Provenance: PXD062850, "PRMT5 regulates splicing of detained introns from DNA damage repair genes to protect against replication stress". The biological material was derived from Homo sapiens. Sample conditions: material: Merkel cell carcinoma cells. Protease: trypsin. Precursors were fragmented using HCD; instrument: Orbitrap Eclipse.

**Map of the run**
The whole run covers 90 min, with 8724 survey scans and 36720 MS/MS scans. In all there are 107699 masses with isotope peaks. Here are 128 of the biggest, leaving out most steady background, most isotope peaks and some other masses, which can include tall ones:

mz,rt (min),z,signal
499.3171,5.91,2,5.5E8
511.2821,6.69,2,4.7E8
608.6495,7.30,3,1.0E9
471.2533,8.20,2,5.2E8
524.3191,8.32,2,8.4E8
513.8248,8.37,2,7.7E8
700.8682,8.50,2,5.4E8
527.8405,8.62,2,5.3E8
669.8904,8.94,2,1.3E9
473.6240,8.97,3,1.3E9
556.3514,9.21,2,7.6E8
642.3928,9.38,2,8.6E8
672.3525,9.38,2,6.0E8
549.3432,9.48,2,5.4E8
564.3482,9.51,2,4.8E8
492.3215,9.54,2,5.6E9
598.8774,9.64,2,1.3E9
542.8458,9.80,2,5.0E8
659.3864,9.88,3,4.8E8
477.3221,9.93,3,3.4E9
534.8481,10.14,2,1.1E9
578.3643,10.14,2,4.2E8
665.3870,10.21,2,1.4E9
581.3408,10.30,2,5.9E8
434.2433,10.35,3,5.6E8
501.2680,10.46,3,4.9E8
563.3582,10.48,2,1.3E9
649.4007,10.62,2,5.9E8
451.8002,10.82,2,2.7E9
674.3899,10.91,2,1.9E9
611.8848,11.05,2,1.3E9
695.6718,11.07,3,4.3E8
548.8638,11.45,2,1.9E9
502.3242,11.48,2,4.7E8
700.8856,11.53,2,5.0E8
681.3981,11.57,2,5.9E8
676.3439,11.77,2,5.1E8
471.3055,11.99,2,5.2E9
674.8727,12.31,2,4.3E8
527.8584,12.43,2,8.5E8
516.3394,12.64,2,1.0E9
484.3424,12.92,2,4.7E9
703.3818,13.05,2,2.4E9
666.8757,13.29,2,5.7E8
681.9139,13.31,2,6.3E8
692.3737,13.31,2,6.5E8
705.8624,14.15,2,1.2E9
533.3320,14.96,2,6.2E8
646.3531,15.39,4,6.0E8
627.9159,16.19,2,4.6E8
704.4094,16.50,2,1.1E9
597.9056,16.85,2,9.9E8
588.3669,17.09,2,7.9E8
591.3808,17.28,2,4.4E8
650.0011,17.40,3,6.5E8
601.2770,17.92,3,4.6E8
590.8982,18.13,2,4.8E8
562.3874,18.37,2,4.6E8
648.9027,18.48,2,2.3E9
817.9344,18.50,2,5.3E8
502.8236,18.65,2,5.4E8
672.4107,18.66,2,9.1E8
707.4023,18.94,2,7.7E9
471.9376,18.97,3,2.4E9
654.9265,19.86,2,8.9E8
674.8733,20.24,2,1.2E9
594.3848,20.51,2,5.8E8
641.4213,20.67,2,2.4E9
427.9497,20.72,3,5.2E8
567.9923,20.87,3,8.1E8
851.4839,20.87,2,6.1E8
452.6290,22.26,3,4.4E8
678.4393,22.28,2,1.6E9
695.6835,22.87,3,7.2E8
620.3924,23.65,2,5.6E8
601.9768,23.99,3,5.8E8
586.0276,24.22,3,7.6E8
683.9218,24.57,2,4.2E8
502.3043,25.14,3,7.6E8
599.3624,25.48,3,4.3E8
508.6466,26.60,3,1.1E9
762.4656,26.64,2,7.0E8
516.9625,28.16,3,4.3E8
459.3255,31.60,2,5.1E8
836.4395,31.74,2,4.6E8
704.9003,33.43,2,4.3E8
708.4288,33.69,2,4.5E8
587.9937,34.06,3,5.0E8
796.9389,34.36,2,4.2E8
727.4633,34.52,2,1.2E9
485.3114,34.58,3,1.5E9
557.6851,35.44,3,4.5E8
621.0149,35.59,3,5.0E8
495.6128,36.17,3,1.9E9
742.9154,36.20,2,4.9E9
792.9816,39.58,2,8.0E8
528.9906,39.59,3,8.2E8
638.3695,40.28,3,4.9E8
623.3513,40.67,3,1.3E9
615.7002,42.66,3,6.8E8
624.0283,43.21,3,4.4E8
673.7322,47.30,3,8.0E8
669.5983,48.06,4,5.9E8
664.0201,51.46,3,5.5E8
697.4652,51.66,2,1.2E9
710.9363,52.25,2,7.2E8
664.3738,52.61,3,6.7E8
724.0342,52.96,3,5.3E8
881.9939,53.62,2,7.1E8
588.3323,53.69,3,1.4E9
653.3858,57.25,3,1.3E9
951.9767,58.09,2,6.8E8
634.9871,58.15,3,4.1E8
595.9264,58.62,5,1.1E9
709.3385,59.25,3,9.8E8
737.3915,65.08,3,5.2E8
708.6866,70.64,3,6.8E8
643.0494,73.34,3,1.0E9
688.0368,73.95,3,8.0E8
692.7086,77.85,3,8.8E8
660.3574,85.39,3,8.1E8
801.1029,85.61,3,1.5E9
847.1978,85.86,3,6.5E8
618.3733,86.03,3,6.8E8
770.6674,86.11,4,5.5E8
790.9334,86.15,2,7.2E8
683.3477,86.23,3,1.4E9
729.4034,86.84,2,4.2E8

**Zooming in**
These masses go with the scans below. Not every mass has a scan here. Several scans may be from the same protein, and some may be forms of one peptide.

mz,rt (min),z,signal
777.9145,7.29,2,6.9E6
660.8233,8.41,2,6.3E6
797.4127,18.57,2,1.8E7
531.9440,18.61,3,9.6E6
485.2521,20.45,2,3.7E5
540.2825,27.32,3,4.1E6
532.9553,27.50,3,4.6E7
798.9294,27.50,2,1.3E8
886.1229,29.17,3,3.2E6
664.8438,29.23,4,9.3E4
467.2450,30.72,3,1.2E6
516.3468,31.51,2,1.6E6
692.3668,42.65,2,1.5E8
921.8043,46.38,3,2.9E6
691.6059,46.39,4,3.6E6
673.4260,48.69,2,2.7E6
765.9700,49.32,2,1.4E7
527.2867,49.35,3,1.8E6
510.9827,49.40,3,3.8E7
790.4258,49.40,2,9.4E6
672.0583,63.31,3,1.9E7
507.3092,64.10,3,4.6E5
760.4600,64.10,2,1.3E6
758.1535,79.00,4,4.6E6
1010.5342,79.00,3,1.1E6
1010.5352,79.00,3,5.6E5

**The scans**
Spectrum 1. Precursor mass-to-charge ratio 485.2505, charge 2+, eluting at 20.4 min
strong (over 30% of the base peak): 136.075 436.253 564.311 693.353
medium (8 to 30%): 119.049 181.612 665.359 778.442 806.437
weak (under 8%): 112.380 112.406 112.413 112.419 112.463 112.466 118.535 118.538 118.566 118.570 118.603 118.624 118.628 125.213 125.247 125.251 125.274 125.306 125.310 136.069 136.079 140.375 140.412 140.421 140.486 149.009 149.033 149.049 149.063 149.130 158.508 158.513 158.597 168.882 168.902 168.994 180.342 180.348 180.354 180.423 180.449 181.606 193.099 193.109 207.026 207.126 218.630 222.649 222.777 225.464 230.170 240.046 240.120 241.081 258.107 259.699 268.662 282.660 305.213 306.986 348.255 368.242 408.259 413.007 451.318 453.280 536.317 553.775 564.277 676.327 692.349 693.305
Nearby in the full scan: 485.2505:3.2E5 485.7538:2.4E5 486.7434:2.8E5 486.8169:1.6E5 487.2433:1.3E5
Rank 1: no confident match

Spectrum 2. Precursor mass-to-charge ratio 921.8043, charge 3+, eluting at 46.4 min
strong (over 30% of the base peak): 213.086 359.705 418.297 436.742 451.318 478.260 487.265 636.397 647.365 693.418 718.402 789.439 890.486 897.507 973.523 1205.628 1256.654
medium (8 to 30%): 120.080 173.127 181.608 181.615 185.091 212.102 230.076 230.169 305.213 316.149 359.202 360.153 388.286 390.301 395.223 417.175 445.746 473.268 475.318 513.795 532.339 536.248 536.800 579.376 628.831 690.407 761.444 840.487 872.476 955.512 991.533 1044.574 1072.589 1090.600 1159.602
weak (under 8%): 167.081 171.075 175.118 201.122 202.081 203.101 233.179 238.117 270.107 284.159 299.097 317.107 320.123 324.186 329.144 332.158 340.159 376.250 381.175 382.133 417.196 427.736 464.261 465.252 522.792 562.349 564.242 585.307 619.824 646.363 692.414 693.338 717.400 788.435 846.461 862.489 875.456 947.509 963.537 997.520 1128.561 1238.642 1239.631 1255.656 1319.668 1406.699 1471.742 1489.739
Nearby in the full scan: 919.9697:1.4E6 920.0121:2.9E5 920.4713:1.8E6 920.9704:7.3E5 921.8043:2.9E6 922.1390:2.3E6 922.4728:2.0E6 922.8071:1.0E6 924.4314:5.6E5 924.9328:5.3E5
Rank 1: (+304.21)-IGGDAATTVN(+0.98)NSTPDFGFGGQK(+304.21) (0.95)
What each peak is: {"789.439": "b6", "718.402": "b5", "647.365": "b4", "693.418": "y4", "1256.654": "y9", "451.318": "y1", "897.507": "y6", "890.486": "b7", "418.297": "b1", "213.086": "int PD", "973.523": "b8-H2O", "636.397": "y3", "1205.628": "b10", "840.487": "y5", "1044.574": "y7", "991.533": "b8", "872.476": "b7-H2O", "305.213": "cleaved tag", "628.831": "y9++", "120.080": "immonium F", "579.376": "y2", "185.091": "int PD-CO", "390.301": "a1", "1072.589": "b9-H2O", "417.175": "int PDFG", "761.444": "a6", "360.153": "int PDF", "173.127": "int TV-CO", "316.149": "int TVN(+0.98)", "475.318": "b2", "532.339": "b3", "1159.602": "y8", "690.407": "a5", "1090.600": "b9", "230.076": "int N(+0.98)N", "417.196": "int TTVN(+0.98)", "299.097": "int N(+0.98)NS-H2O", "1489.739": "b13-H2O", "1319.668": "b11", "320.123": "int DFG", "201.122": "int TV", "1239.631": "y9-NH3", "963.537": "a8", "862.489": "a7", "1406.699": "b12", "1238.642": "y9-H2O", "562.349": "y2-NH3", "564.242": "int PDFGF", "619.824": "y9-H2O++", "317.107": "int N(+0.98)NS", "522.792": "y7++", "329.144": "int VN(+0.98)N", "202.081": "int NS", "203.101": "int TT"}

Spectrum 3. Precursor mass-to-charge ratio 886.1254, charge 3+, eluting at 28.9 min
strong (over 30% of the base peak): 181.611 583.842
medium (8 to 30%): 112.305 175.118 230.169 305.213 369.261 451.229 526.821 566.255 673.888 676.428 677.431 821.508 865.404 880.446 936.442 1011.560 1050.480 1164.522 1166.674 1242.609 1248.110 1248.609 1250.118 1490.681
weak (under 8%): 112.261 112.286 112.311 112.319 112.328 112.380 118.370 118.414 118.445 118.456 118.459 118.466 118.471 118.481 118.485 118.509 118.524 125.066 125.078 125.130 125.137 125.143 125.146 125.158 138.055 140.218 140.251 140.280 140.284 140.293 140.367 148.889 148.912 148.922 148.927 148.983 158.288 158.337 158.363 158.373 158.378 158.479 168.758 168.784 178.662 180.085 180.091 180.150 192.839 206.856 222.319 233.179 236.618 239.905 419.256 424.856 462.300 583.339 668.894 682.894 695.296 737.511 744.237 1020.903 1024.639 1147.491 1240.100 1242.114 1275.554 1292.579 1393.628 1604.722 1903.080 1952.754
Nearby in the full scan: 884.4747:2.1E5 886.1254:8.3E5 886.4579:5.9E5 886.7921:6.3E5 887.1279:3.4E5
Rank 1: (+304.21)-K(+304.21)WENPTQNNAGLEDFER (0.99)
What each peak is: {"583.842": "b4++", "451.229": "y3", "1490.681": "y13", "1164.522": "y10", "936.442": "y8", "175.118": "y1", "369.261": "b1++", "566.255": "y4", "526.821": "b3++", "865.404": "y7", "1050.480": "y9", "305.213": "cleaved tag", "880.446": "parent-NH3+++", "673.888": "b6-H2O++", "1166.674": "b4", "1393.628": "y12", "1275.554": "y11-NH3", "682.894": "b6++", "1604.722": "y14", "1292.579": "y11", "737.511": "b1", "462.300": "b2++", "695.296": "y5", "1024.639": "a3", "1147.491": "y10-NH3"}

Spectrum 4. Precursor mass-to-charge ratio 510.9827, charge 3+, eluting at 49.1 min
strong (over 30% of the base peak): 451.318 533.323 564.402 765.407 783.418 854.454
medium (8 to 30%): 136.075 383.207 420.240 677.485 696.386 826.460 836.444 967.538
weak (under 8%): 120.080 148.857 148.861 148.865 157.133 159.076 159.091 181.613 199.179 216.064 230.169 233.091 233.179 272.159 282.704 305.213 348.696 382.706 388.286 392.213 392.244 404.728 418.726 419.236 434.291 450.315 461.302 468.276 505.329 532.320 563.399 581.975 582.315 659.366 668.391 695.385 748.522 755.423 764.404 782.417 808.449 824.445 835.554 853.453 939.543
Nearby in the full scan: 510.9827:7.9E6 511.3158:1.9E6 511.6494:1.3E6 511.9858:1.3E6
Rank 1: (+304.21)-DLYSALIK(+304.21) (0.99)
What each peak is: {"451.318": "y1", "564.402": "y2", "854.454": "b5", "765.407": "b4-H2O", "533.323": "b2", "783.418": "b4", "696.386": "b3", "420.240": "b1", "136.075": "immonium Y", "836.444": "b5-H2O", "967.538": "b6", "677.485": "y3", "826.460": "a5", "305.213": "cleaved tag", "668.391": "a3", "505.329": "a2", "755.423": "a4", "748.522": "y4", "282.704": "y2++", "939.543": "a6", "835.554": "y5", "434.291": "y1-NH3", "159.076": "int SA", "272.159": "int SAL", "392.244": "a1"}

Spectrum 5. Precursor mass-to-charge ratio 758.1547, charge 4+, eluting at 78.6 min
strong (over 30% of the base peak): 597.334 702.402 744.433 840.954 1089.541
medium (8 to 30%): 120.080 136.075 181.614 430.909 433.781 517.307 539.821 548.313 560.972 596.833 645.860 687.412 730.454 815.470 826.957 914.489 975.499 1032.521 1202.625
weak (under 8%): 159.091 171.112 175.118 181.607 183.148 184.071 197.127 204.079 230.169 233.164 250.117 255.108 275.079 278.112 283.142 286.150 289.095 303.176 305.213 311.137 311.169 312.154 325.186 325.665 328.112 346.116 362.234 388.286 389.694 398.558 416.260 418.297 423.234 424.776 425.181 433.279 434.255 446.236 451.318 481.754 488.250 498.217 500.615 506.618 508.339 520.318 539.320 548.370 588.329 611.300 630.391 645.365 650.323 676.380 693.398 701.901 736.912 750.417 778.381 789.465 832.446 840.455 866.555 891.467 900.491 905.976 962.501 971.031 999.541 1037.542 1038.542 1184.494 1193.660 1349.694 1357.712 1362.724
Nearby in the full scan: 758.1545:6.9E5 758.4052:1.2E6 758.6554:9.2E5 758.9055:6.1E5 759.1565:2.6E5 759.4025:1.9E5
Rank 1: (+304.21)-EK(+304.21)PDDPLNYFLGGC(+57.02)AGGLTLGAR (0.99)
What each peak is: {"597.334": "b5++", "1089.541": "y12", "840.954": "b9++", "744.433": "y8", "702.402": "b7++", "136.075": "immonium Y", "433.781": "b2++", "815.470": "y9", "1202.625": "y13", "120.080": "immonium F", "539.821": "b4++", "1032.521": "y11", "914.489": "b10++", "645.860": "b6++", "687.412": "y7", "517.307": "y5", "975.499": "y10", "325.186": "int PLN", "1193.660": "b5", "303.176": "y3", "175.118": "y1", "588.329": "b5-H2O++", "1349.694": "y14", "328.112": "int PDD", "630.391": "y6", "416.260": "y4", "905.976": "b10-NH3++", "275.079": "int GGC(+57.02)", "250.117": "int NY-CO", "488.250": "y10++", "434.255": "b1", "305.213": "cleaved tag", "866.555": "b2", "283.142": "int YF-CO", "425.181": "int NYF", "999.541": "b12++", "286.150": "y3-NH3", "971.031": "b11++", "278.112": "int NY", "750.417": "b8-H2O++", "346.116": "int GGC(+57.02)A", "693.398": "b7-H2O++", "311.137": "int YF", "289.095": "int GC(+57.02)A", "171.112": "int LG", "424.776": "b2-H2O++", "832.446": "b9-NH3++"}

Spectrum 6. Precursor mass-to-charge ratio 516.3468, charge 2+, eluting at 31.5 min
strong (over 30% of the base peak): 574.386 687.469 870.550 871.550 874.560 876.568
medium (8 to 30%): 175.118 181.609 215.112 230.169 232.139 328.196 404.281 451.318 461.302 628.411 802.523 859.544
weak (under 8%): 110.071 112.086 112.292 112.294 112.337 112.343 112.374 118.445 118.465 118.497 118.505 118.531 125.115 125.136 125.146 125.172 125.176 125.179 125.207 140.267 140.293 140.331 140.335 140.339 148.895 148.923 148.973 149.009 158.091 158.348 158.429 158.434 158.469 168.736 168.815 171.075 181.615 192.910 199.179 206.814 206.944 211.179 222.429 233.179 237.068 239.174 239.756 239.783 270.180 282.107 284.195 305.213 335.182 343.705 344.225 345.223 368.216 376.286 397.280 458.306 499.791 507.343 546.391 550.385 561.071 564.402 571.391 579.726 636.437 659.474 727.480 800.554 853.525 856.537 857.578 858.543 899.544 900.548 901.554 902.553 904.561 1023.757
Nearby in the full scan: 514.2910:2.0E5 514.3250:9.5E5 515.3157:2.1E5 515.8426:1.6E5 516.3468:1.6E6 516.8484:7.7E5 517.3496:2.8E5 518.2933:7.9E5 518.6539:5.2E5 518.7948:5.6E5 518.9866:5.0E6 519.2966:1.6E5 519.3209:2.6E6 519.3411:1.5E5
Rank 1: (+304.21)-VGLIIGR (0.95)
What each peak is: {"687.469": "b4", "574.386": "b3", "175.118": "y1", "628.411": "y6", "404.281": "b1", "215.112": "y2-NH3", "461.302": "b2", "328.196": "y3-NH3", "232.139": "y2", "800.554": "b5", "345.223": "y3", "158.091": "y1-NH3", "376.286": "a1", "546.391": "a3", "305.213": "cleaved tag", "458.306": "y4", "507.343": "parent-H2O++", "284.195": "int GLI", "659.474": "a4", "397.280": "int GLII", "857.578": "b6", "571.391": "y5", "112.086": "immonium R-NH3"}

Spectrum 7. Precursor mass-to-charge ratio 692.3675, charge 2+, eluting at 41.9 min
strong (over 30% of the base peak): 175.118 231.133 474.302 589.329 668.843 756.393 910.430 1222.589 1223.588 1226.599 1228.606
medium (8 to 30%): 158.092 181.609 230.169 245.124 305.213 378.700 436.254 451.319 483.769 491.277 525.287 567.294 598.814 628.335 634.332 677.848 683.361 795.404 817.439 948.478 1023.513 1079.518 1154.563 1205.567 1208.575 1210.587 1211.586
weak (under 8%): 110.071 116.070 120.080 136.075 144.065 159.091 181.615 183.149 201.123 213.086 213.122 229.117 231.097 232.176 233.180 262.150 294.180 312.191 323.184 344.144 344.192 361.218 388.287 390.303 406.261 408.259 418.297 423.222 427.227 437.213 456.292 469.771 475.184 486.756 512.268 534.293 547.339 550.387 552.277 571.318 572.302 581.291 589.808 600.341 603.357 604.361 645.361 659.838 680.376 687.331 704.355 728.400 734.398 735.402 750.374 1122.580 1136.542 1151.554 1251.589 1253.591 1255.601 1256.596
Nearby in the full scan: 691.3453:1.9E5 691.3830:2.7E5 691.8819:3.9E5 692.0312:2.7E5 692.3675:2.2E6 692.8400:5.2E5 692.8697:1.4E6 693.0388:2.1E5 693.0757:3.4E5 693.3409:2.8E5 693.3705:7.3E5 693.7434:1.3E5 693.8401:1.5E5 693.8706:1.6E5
Rank 1: (+304.21)-MMLDDIVSR (0.99)
What each peak is: {"474.302": "y4", "910.430": "b5", "589.329": "y5", "175.118": "y1", "795.404": "b4", "1023.513": "b6", "436.254": "b1", "567.294": "b2", "305.213": "cleaved tag", "948.478": "y8", "245.124": "y2-NH3", "683.361": "parent-H2O++", "817.439": "y7", "158.092": "y1-NH3", "475.184": "int MLDD", "704.355": "y6", "680.376": "b3", "361.218": "y3", "262.150": "y2", "1122.580": "b7", "408.259": "a1", "344.192": "y3-NH3", "344.144": "int LDD", "687.331": "y6-NH3", "572.302": "y5-NH3", "571.318": "y5-H2O", "456.292": "y4-H2O"}

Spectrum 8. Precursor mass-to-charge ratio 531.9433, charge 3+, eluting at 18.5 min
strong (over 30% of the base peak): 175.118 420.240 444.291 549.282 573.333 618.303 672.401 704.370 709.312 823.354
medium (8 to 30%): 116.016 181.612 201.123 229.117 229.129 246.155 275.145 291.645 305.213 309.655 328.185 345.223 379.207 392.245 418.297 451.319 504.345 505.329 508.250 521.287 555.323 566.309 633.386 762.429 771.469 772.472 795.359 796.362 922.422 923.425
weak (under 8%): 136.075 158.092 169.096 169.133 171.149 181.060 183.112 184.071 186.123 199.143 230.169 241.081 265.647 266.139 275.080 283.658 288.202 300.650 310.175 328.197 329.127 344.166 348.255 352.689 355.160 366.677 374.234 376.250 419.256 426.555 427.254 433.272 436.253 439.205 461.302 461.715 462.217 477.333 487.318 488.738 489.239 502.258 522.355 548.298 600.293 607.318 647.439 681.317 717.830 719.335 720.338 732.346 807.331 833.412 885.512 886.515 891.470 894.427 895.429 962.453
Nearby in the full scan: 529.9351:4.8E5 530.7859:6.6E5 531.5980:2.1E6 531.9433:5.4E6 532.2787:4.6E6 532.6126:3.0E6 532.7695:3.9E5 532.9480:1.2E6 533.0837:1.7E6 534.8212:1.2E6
Rank 1: (+304.21)-DEC(+57.02)NVVEVVAR (0.99)
What each peak is: {"672.401": "y6", "573.333": "y5", "823.354": "b4", "549.282": "b2", "420.240": "b1", "444.291": "y4", "175.118": "y1", "709.312": "b3", "229.117": "int VE", "392.245": "a1", "345.223": "y3", "229.129": "y2-NH3", "328.185": "int VVE", "305.213": "cleaved tag", "246.155": "y2", "201.123": "int VE-CO", "771.469": "y7", "795.359": "a4", "521.287": "a2", "922.422": "b5", "555.323": "y5-H2O", "158.092": "y1-NH3", "681.317": "a3", "328.197": "y3-NH3", "275.080": "int C(+57.02)N", "885.512": "y8", "171.149": "int VV-CO", "894.427": "a5", "199.143": "int VV", "310.175": "int VVE-H2O", "427.254": "int VVEV"}

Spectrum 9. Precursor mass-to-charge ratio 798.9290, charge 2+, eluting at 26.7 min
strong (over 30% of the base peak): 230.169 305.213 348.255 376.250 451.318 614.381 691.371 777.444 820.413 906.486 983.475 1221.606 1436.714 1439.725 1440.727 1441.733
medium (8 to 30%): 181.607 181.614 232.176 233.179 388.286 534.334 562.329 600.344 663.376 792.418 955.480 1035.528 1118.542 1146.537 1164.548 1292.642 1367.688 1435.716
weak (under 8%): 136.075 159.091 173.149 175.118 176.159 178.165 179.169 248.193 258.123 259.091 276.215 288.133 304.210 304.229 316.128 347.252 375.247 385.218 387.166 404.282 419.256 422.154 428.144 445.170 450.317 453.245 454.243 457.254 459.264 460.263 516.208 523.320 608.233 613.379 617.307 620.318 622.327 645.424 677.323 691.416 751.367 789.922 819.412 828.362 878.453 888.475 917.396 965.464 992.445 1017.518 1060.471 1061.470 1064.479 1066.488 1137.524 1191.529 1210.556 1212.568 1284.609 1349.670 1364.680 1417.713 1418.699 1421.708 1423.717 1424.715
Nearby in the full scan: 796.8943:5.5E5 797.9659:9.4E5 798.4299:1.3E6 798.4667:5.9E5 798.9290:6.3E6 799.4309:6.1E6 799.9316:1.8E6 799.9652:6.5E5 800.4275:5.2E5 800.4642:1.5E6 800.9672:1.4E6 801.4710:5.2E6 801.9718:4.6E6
Rank 1: (+304.21)-AWEEYYK(+304.21) (0.99)
What each peak is: {"376.250": "b1", "820.413": "b4", "451.318": "y1", "983.475": "b5", "614.381": "y2", "691.371": "b3", "305.213": "cleaved tag", "777.444": "y3", "348.255": "a1", "1221.606": "y6", "906.486": "y4", "1146.537": "b6", "562.329": "b2", "1035.528": "y5", "955.480": "a5", "534.334": "a2", "792.418": "a4", "1118.542": "a6", "663.376": "a3", "316.128": "int WE", "445.170": "int WEE", "136.075": "immonium Y", "888.475": "y4-H2O", "1017.518": "y5-H2O", "159.091": "immonium W", "422.154": "int EEY", "789.922": "parent-H2O++", "965.464": "b5-H2O", "608.233": "int WEEY", "259.091": "int EE", "288.133": "int WE-CO"}

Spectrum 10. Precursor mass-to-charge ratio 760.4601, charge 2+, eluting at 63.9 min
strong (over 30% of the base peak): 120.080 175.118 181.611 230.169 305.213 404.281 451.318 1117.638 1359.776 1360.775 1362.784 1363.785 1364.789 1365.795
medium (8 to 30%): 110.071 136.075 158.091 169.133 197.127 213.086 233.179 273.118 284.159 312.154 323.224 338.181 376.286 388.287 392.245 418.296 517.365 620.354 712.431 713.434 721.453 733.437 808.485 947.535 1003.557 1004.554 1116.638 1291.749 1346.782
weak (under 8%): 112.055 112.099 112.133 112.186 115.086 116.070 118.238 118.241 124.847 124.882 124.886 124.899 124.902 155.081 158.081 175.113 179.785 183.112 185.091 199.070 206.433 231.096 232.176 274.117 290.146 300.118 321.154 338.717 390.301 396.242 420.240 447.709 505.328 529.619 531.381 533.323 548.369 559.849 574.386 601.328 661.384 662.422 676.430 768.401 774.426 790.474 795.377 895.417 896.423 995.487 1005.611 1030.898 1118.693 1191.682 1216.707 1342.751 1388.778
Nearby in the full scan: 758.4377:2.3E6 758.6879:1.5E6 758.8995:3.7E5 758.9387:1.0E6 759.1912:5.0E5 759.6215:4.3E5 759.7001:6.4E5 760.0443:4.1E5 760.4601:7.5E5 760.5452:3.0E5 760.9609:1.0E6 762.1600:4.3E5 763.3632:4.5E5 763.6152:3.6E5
Rank 1: (+304.21)-VLGFSPVIIDR (0.99)
What each peak is: {"175.118": "y1", "404.281": "b1", "120.080": "immonium F", "305.213": "cleaved tag", "376.286": "a1", "808.485": "b5", "517.365": "b2", "721.453": "b4", "1116.638": "y10", "158.091": "y1-NH3", "273.118": "y2-NH3", "712.431": "y6", "1003.557": "y9", "284.159": "int SPV", "790.474": "b5-H2O", "290.146": "y2", "574.386": "b3"}

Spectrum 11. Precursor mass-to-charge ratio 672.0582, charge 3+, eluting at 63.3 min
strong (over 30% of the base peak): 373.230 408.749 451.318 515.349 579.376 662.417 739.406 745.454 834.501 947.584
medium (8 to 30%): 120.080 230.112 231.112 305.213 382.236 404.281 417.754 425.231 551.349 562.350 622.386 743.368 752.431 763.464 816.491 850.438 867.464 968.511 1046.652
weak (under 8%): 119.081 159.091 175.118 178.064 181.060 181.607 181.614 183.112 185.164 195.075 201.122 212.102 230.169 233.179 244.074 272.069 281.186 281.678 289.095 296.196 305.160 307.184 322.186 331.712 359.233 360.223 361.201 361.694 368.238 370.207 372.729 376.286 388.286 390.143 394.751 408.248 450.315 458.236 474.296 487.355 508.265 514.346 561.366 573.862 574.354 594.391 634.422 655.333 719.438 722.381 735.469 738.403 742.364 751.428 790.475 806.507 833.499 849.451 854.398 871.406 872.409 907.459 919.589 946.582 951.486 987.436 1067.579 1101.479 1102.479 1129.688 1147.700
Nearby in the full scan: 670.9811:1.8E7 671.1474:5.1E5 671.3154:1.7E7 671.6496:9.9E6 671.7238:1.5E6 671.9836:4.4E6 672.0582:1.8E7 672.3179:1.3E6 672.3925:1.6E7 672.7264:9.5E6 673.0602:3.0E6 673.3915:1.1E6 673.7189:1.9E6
Rank 1: (+304.21)-PLFTALVTQC(+57.02)QK(+304.21) (0.99)
What each peak is: {"834.501": "b5", "451.318": "y1", "739.406": "y3", "947.584": "b6", "515.349": "b2", "662.417": "b3", "579.376": "y2", "745.454": "b4-H2O", "763.464": "b4", "968.511": "y5", "816.491": "b5-H2O", "562.350": "y2-NH3", "1046.652": "b7", "120.080": "immonium F", "867.464": "y4", "305.213": "cleaved tag", "850.438": "y4-NH3", "230.112": "int TQ", "370.207": "y3++", "289.095": "int QC(+57.02)", "806.507": "a5", "919.589": "a6", "1067.579": "y6", "201.122": "int VT", "634.422": "a3", "487.355": "a2", "281.678": "y2-NH3++", "561.366": "y2-H2O", "722.381": "y3-NH3", "390.143": "int TQC(+57.02)", "1129.688": "b8-H2O", "951.486": "y5-NH3", "849.451": "y4-H2O", "1147.700": "b8", "361.694": "y3-NH3++", "183.112": "int VT-H2O", "735.469": "a4", "212.102": "int TQ-H2O"}

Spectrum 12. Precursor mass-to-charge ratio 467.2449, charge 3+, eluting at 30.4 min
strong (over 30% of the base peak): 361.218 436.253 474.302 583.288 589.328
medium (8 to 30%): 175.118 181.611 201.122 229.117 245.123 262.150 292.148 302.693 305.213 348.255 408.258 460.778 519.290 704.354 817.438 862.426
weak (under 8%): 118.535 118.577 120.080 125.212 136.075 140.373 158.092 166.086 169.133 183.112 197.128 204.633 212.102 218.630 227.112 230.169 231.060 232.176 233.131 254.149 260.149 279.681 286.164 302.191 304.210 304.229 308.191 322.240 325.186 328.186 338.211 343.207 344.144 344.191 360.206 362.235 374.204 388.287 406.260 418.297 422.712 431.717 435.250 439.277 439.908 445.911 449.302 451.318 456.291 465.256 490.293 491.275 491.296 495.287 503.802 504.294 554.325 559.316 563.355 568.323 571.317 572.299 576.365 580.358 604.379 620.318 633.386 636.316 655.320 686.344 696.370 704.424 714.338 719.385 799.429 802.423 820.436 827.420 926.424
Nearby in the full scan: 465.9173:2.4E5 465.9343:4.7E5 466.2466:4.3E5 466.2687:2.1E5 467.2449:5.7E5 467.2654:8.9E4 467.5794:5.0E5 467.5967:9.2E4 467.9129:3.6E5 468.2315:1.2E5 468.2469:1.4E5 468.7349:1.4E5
Against scan 7, the neutral mass is about 15.99 Da heavier. The peaks in common include that scan's b1, y1, y2, y3, y4, y5, y6 and y7. Moved by the same mass: scan 7's b2 to 583.288, b3 to 696.370, b5 to 926.424.
Rank 1: (+304.21)-MM(+15.99)LDDIVSR (0.99)
What each peak is: {"436.253": "b1", "583.288": "b2", "361.218": "y3", "589.328": "y5", "474.302": "y4", "704.354": "y6", "175.118": "y1", "305.213": "cleaved tag", "245.123": "y2-NH3", "408.258": "a1", "519.290": "b2-CH4SO", "262.150": "y2", "201.122": "int LD-CO", "229.117": "int LD", "817.438": "y7", "862.426": "b5-CH4SO", "344.144": "int LDD", "286.164": "y5-H2O++", "158.092": "y1-NH3", "344.191": "y3-NH3", "926.424": "b5", "686.344": "y6-H2O", "343.207": "y3-H2O", "571.317": "y5-H2O", "445.911": "parent-CH4SO+++", "696.370": "b3", "799.429": "y7-H2O", "231.060": "int DD", "456.291": "y4-H2O", "572.299": "y5-NH3", "328.186": "int DIV"}

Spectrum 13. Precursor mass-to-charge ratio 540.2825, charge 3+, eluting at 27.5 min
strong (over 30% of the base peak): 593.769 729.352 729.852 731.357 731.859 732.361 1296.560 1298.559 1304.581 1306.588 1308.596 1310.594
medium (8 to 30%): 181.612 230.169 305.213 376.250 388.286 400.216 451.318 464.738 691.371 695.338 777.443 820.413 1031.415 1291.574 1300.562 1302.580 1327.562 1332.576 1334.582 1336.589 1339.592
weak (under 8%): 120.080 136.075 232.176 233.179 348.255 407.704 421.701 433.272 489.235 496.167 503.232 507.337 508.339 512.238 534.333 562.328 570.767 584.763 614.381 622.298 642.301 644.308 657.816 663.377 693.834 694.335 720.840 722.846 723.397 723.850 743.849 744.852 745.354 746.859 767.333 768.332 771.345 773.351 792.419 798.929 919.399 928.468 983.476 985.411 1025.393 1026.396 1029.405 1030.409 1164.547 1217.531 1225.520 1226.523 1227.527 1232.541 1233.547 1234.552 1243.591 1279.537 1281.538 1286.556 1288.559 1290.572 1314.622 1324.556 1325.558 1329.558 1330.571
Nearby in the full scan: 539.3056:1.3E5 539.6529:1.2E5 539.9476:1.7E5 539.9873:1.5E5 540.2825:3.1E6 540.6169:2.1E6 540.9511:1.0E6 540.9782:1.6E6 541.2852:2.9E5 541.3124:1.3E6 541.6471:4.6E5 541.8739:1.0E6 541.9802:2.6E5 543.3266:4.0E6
Rank 1: (+304.21)-AWEEYYK(+304.21) with a sodium ion in place of a proton (+21.982 Da); the site is not settled (0.40)
What each peak is: {"464.738": "y4++", "305.213": "cleaved tag", "691.371": "b3", "451.318": "y1", "376.250": "b1", "777.443": "y3", "562.328": "b2", "136.075": "immonium Y", "663.377": "a3", "1243.591": "y6", "348.255": "a1", "614.381": "y2", "534.333": "a2", "928.468": "y4", "622.298": "y6++"}

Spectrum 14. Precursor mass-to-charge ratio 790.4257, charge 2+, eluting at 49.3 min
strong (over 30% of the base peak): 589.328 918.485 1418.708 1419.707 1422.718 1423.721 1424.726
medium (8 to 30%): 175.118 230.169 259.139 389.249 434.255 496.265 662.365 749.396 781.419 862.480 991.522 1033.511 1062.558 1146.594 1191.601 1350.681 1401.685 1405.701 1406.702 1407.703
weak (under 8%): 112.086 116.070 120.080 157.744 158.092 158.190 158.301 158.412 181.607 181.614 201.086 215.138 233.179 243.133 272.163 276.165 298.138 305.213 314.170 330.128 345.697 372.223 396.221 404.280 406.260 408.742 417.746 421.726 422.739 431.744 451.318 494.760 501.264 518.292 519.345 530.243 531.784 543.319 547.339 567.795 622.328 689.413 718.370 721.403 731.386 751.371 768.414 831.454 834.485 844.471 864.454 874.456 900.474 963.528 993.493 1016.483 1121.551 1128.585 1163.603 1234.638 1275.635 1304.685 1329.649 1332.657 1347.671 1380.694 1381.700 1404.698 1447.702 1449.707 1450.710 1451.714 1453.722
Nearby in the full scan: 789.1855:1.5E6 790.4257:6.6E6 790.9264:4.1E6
Rank 1: (+304.21)-ELDSIEAELTR (0.99)
What each peak is: {"918.485": "y8", "589.328": "y5", "1146.594": "y10", "175.118": "y1", "662.365": "b3", "389.249": "y3", "434.255": "b1", "749.396": "b4", "1191.601": "b8", "991.522": "b6", "1033.511": "y9", "862.480": "b5", "259.139": "y2-NH3", "781.419": "parent-H2O++", "1062.558": "b7", "731.386": "b4-H2O", "831.454": "y7", "406.260": "a1", "547.339": "b2", "718.370": "y6", "305.213": "cleaved tag", "276.165": "y2", "158.092": "y1-NH3", "372.223": "y3-NH3", "900.474": "y8-H2O", "518.292": "y4", "1016.483": "y9-NH3", "844.471": "b5-H2O", "834.485": "a5", "201.086": "int EA", "1304.685": "b9", "330.128": "int EAE", "243.133": "int IE", "215.138": "int LT", "1163.603": "a8", "314.170": "int IEA", "519.345": "a2", "501.264": "y4-NH3", "112.086": "immonium R-NH3", "1128.585": "y10-H2O", "721.403": "a4", "963.528": "a6"}

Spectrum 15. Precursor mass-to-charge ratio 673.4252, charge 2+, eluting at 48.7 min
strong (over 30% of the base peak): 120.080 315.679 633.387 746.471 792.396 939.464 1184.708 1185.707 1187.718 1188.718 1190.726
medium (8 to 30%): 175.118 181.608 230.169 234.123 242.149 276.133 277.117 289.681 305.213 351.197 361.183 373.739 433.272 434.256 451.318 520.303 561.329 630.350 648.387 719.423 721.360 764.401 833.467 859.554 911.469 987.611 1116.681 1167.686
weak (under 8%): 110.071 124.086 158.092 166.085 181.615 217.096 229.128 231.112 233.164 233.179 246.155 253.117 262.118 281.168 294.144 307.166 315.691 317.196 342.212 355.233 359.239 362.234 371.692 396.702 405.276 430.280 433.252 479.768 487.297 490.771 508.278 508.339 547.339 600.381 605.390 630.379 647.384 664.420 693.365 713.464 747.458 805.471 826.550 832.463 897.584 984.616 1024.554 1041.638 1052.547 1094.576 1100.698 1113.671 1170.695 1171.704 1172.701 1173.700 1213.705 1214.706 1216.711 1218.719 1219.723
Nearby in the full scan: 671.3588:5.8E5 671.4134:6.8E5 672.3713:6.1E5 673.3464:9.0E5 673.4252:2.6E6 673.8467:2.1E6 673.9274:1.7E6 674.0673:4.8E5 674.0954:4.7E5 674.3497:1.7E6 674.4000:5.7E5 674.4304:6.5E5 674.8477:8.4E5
Rank 1: (+304.21)-GSALILQLAR (0.99)
What each peak is: {"746.471": "b5", "633.387": "b4", "175.118": "y1", "859.554": "b6", "520.303": "b3", "305.213": "cleaved tag", "987.611": "b7", "600.381": "y5", "984.616": "y9", "897.584": "y8", "362.234": "b1", "826.550": "y7", "713.464": "y6", "158.092": "y1-NH3", "229.128": "y2-NH3", "342.212": "y3-NH3", "605.390": "a4", "246.155": "y2", "664.420": "parent-H2O++", "487.297": "y4", "359.239": "y3", "1100.698": "b8"}

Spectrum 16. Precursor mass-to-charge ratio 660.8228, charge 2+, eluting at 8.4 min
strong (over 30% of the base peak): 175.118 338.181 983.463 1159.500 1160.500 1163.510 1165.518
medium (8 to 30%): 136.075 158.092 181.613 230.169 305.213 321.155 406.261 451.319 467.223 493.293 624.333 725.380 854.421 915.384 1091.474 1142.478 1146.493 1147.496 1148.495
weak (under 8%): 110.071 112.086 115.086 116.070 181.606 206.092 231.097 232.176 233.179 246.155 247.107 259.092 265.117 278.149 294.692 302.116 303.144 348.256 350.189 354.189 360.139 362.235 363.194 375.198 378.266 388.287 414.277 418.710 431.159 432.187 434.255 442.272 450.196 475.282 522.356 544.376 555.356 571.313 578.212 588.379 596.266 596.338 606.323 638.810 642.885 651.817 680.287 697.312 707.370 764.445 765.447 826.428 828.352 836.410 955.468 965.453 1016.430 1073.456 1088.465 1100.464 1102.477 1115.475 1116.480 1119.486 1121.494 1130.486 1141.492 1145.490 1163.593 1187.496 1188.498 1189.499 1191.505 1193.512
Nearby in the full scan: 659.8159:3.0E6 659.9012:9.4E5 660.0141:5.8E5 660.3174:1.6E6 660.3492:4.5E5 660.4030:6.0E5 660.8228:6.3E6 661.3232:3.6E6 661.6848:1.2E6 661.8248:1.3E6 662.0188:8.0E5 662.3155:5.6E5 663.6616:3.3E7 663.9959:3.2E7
Rank 1: (+304.21)-TSMTEEYR (0.99)
What each peak is: {"338.181": "y2", "175.118": "y1", "983.463": "b6", "467.223": "y3", "854.421": "b5", "321.155": "y2-NH3", "624.333": "b3", "725.380": "b4", "136.075": "immonium Y", "915.384": "y7", "158.092": "y1-NH3", "305.213": "cleaved tag", "406.261": "b1", "493.293": "b2", "955.468": "a6", "828.352": "y6", "697.312": "y5", "651.817": "parent-H2O++", "707.370": "b4-H2O", "826.428": "a5", "596.338": "a3", "360.139": "int TEE", "596.266": "y4", "378.266": "a1", "112.086": "immonium R-NH3", "836.410": "b5-H2O", "965.453": "b6-H2O", "680.287": "y5-NH3", "450.196": "y3-NH3", "475.282": "b2-H2O", "606.323": "b3-H2O"}

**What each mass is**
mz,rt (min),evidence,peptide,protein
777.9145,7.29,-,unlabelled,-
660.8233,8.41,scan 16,(+304.21)-TSMTEEYR,KHSRP
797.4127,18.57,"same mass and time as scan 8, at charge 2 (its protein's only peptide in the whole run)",(+304.21)-DEC(+57.02)NVVEVVAR,NPM3 (rests on one peptide)
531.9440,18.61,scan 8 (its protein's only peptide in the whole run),(+304.21)-DEC(+57.02)NVVEVVAR,NPM3 (rests on one peptide)
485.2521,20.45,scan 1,unlabelled,-
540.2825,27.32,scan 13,(+304.21)-AWEEYYK(+304.21) + a sodium ion in place of a proton (+21.982 Da) (site open) (only a guess),"KHSRP (or a close relative), if the peptide is right"
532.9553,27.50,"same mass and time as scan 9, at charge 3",(+304.21)-AWEEYYK(+304.21),KHSRP (or a close relative)
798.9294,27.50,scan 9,(+304.21)-AWEEYYK(+304.21),KHSRP (or a close relative)
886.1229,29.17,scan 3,(+304.21)-K(+304.21)WENPTQNNAGLEDFER,PRKACB
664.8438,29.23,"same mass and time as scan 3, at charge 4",(+304.21)-K(+304.21)WENPTQNNAGLEDFER,PRKACB
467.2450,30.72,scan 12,(+304.21)-MM(+15.99)LDDIVSR,KHSRP
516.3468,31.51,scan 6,(+304.21)-VGLIIGR,KHSRP (or a close relative)
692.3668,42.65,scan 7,(+304.21)-MMLDDIVSR,KHSRP
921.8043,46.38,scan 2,(+304.21)-IGGDAATTVN(+0.98)NSTPDFGFGGQK(+304.21),KHSRP
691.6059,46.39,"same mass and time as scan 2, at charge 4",(+304.21)-IGGDAATTVN(+0.98)NSTPDFGFGGQK(+304.21),KHSRP
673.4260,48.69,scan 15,(+304.21)-GSALILQLAR,KIFAP3
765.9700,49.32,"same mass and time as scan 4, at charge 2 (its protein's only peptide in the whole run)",(+304.21)-DLYSALIK(+304.21),ZMPSTE24 (rests on one peptide)
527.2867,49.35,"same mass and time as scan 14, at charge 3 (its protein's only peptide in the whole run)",(+304.21)-ELDSIEAELTR,HAUS1 (rests on one peptide)
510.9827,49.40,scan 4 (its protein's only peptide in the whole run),(+304.21)-DLYSALIK(+304.21),ZMPSTE24 (rests on one peptide)
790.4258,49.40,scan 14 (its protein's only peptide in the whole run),(+304.21)-ELDSIEAELTR,HAUS1 (rests on one peptide)
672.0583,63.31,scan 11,(+304.21)-PLFTALVTQC(+57.02)QK(+304.21),NAXE
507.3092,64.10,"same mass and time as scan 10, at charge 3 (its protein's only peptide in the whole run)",(+304.21)-VLGFSPVIIDR,CARD19 (rests on one peptide)
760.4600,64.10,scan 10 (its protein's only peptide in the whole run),(+304.21)-VLGFSPVIIDR,CARD19 (rests on one peptide)
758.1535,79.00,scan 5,(+304.21)-EK(+304.21)PDDPLNYFLGGC(+57.02)AGGLTLGAR,NDUFA11
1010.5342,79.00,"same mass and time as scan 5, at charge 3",(+304.21)-EK(+304.21)PDDPLNYFLGGC(+57.02)AGGLTLGAR,NDUFA11
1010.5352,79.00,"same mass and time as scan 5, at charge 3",(+304.21)-EK(+304.21)PDDPLNYFLGGC(+57.02)AGGLTLGAR,NDUFA11

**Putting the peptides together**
- Scans 2, 6, 7, 9, 12 and 16: 5 peptides of Far upstream element-binding protein 2 (KHSRP, Q92945). These scans cover residues 88-109, 143-150, 156-162, 206-214 and 621-627 of its 711 residues. 2 of the peptides could also come from a close relative. Scan 13 may belong here too.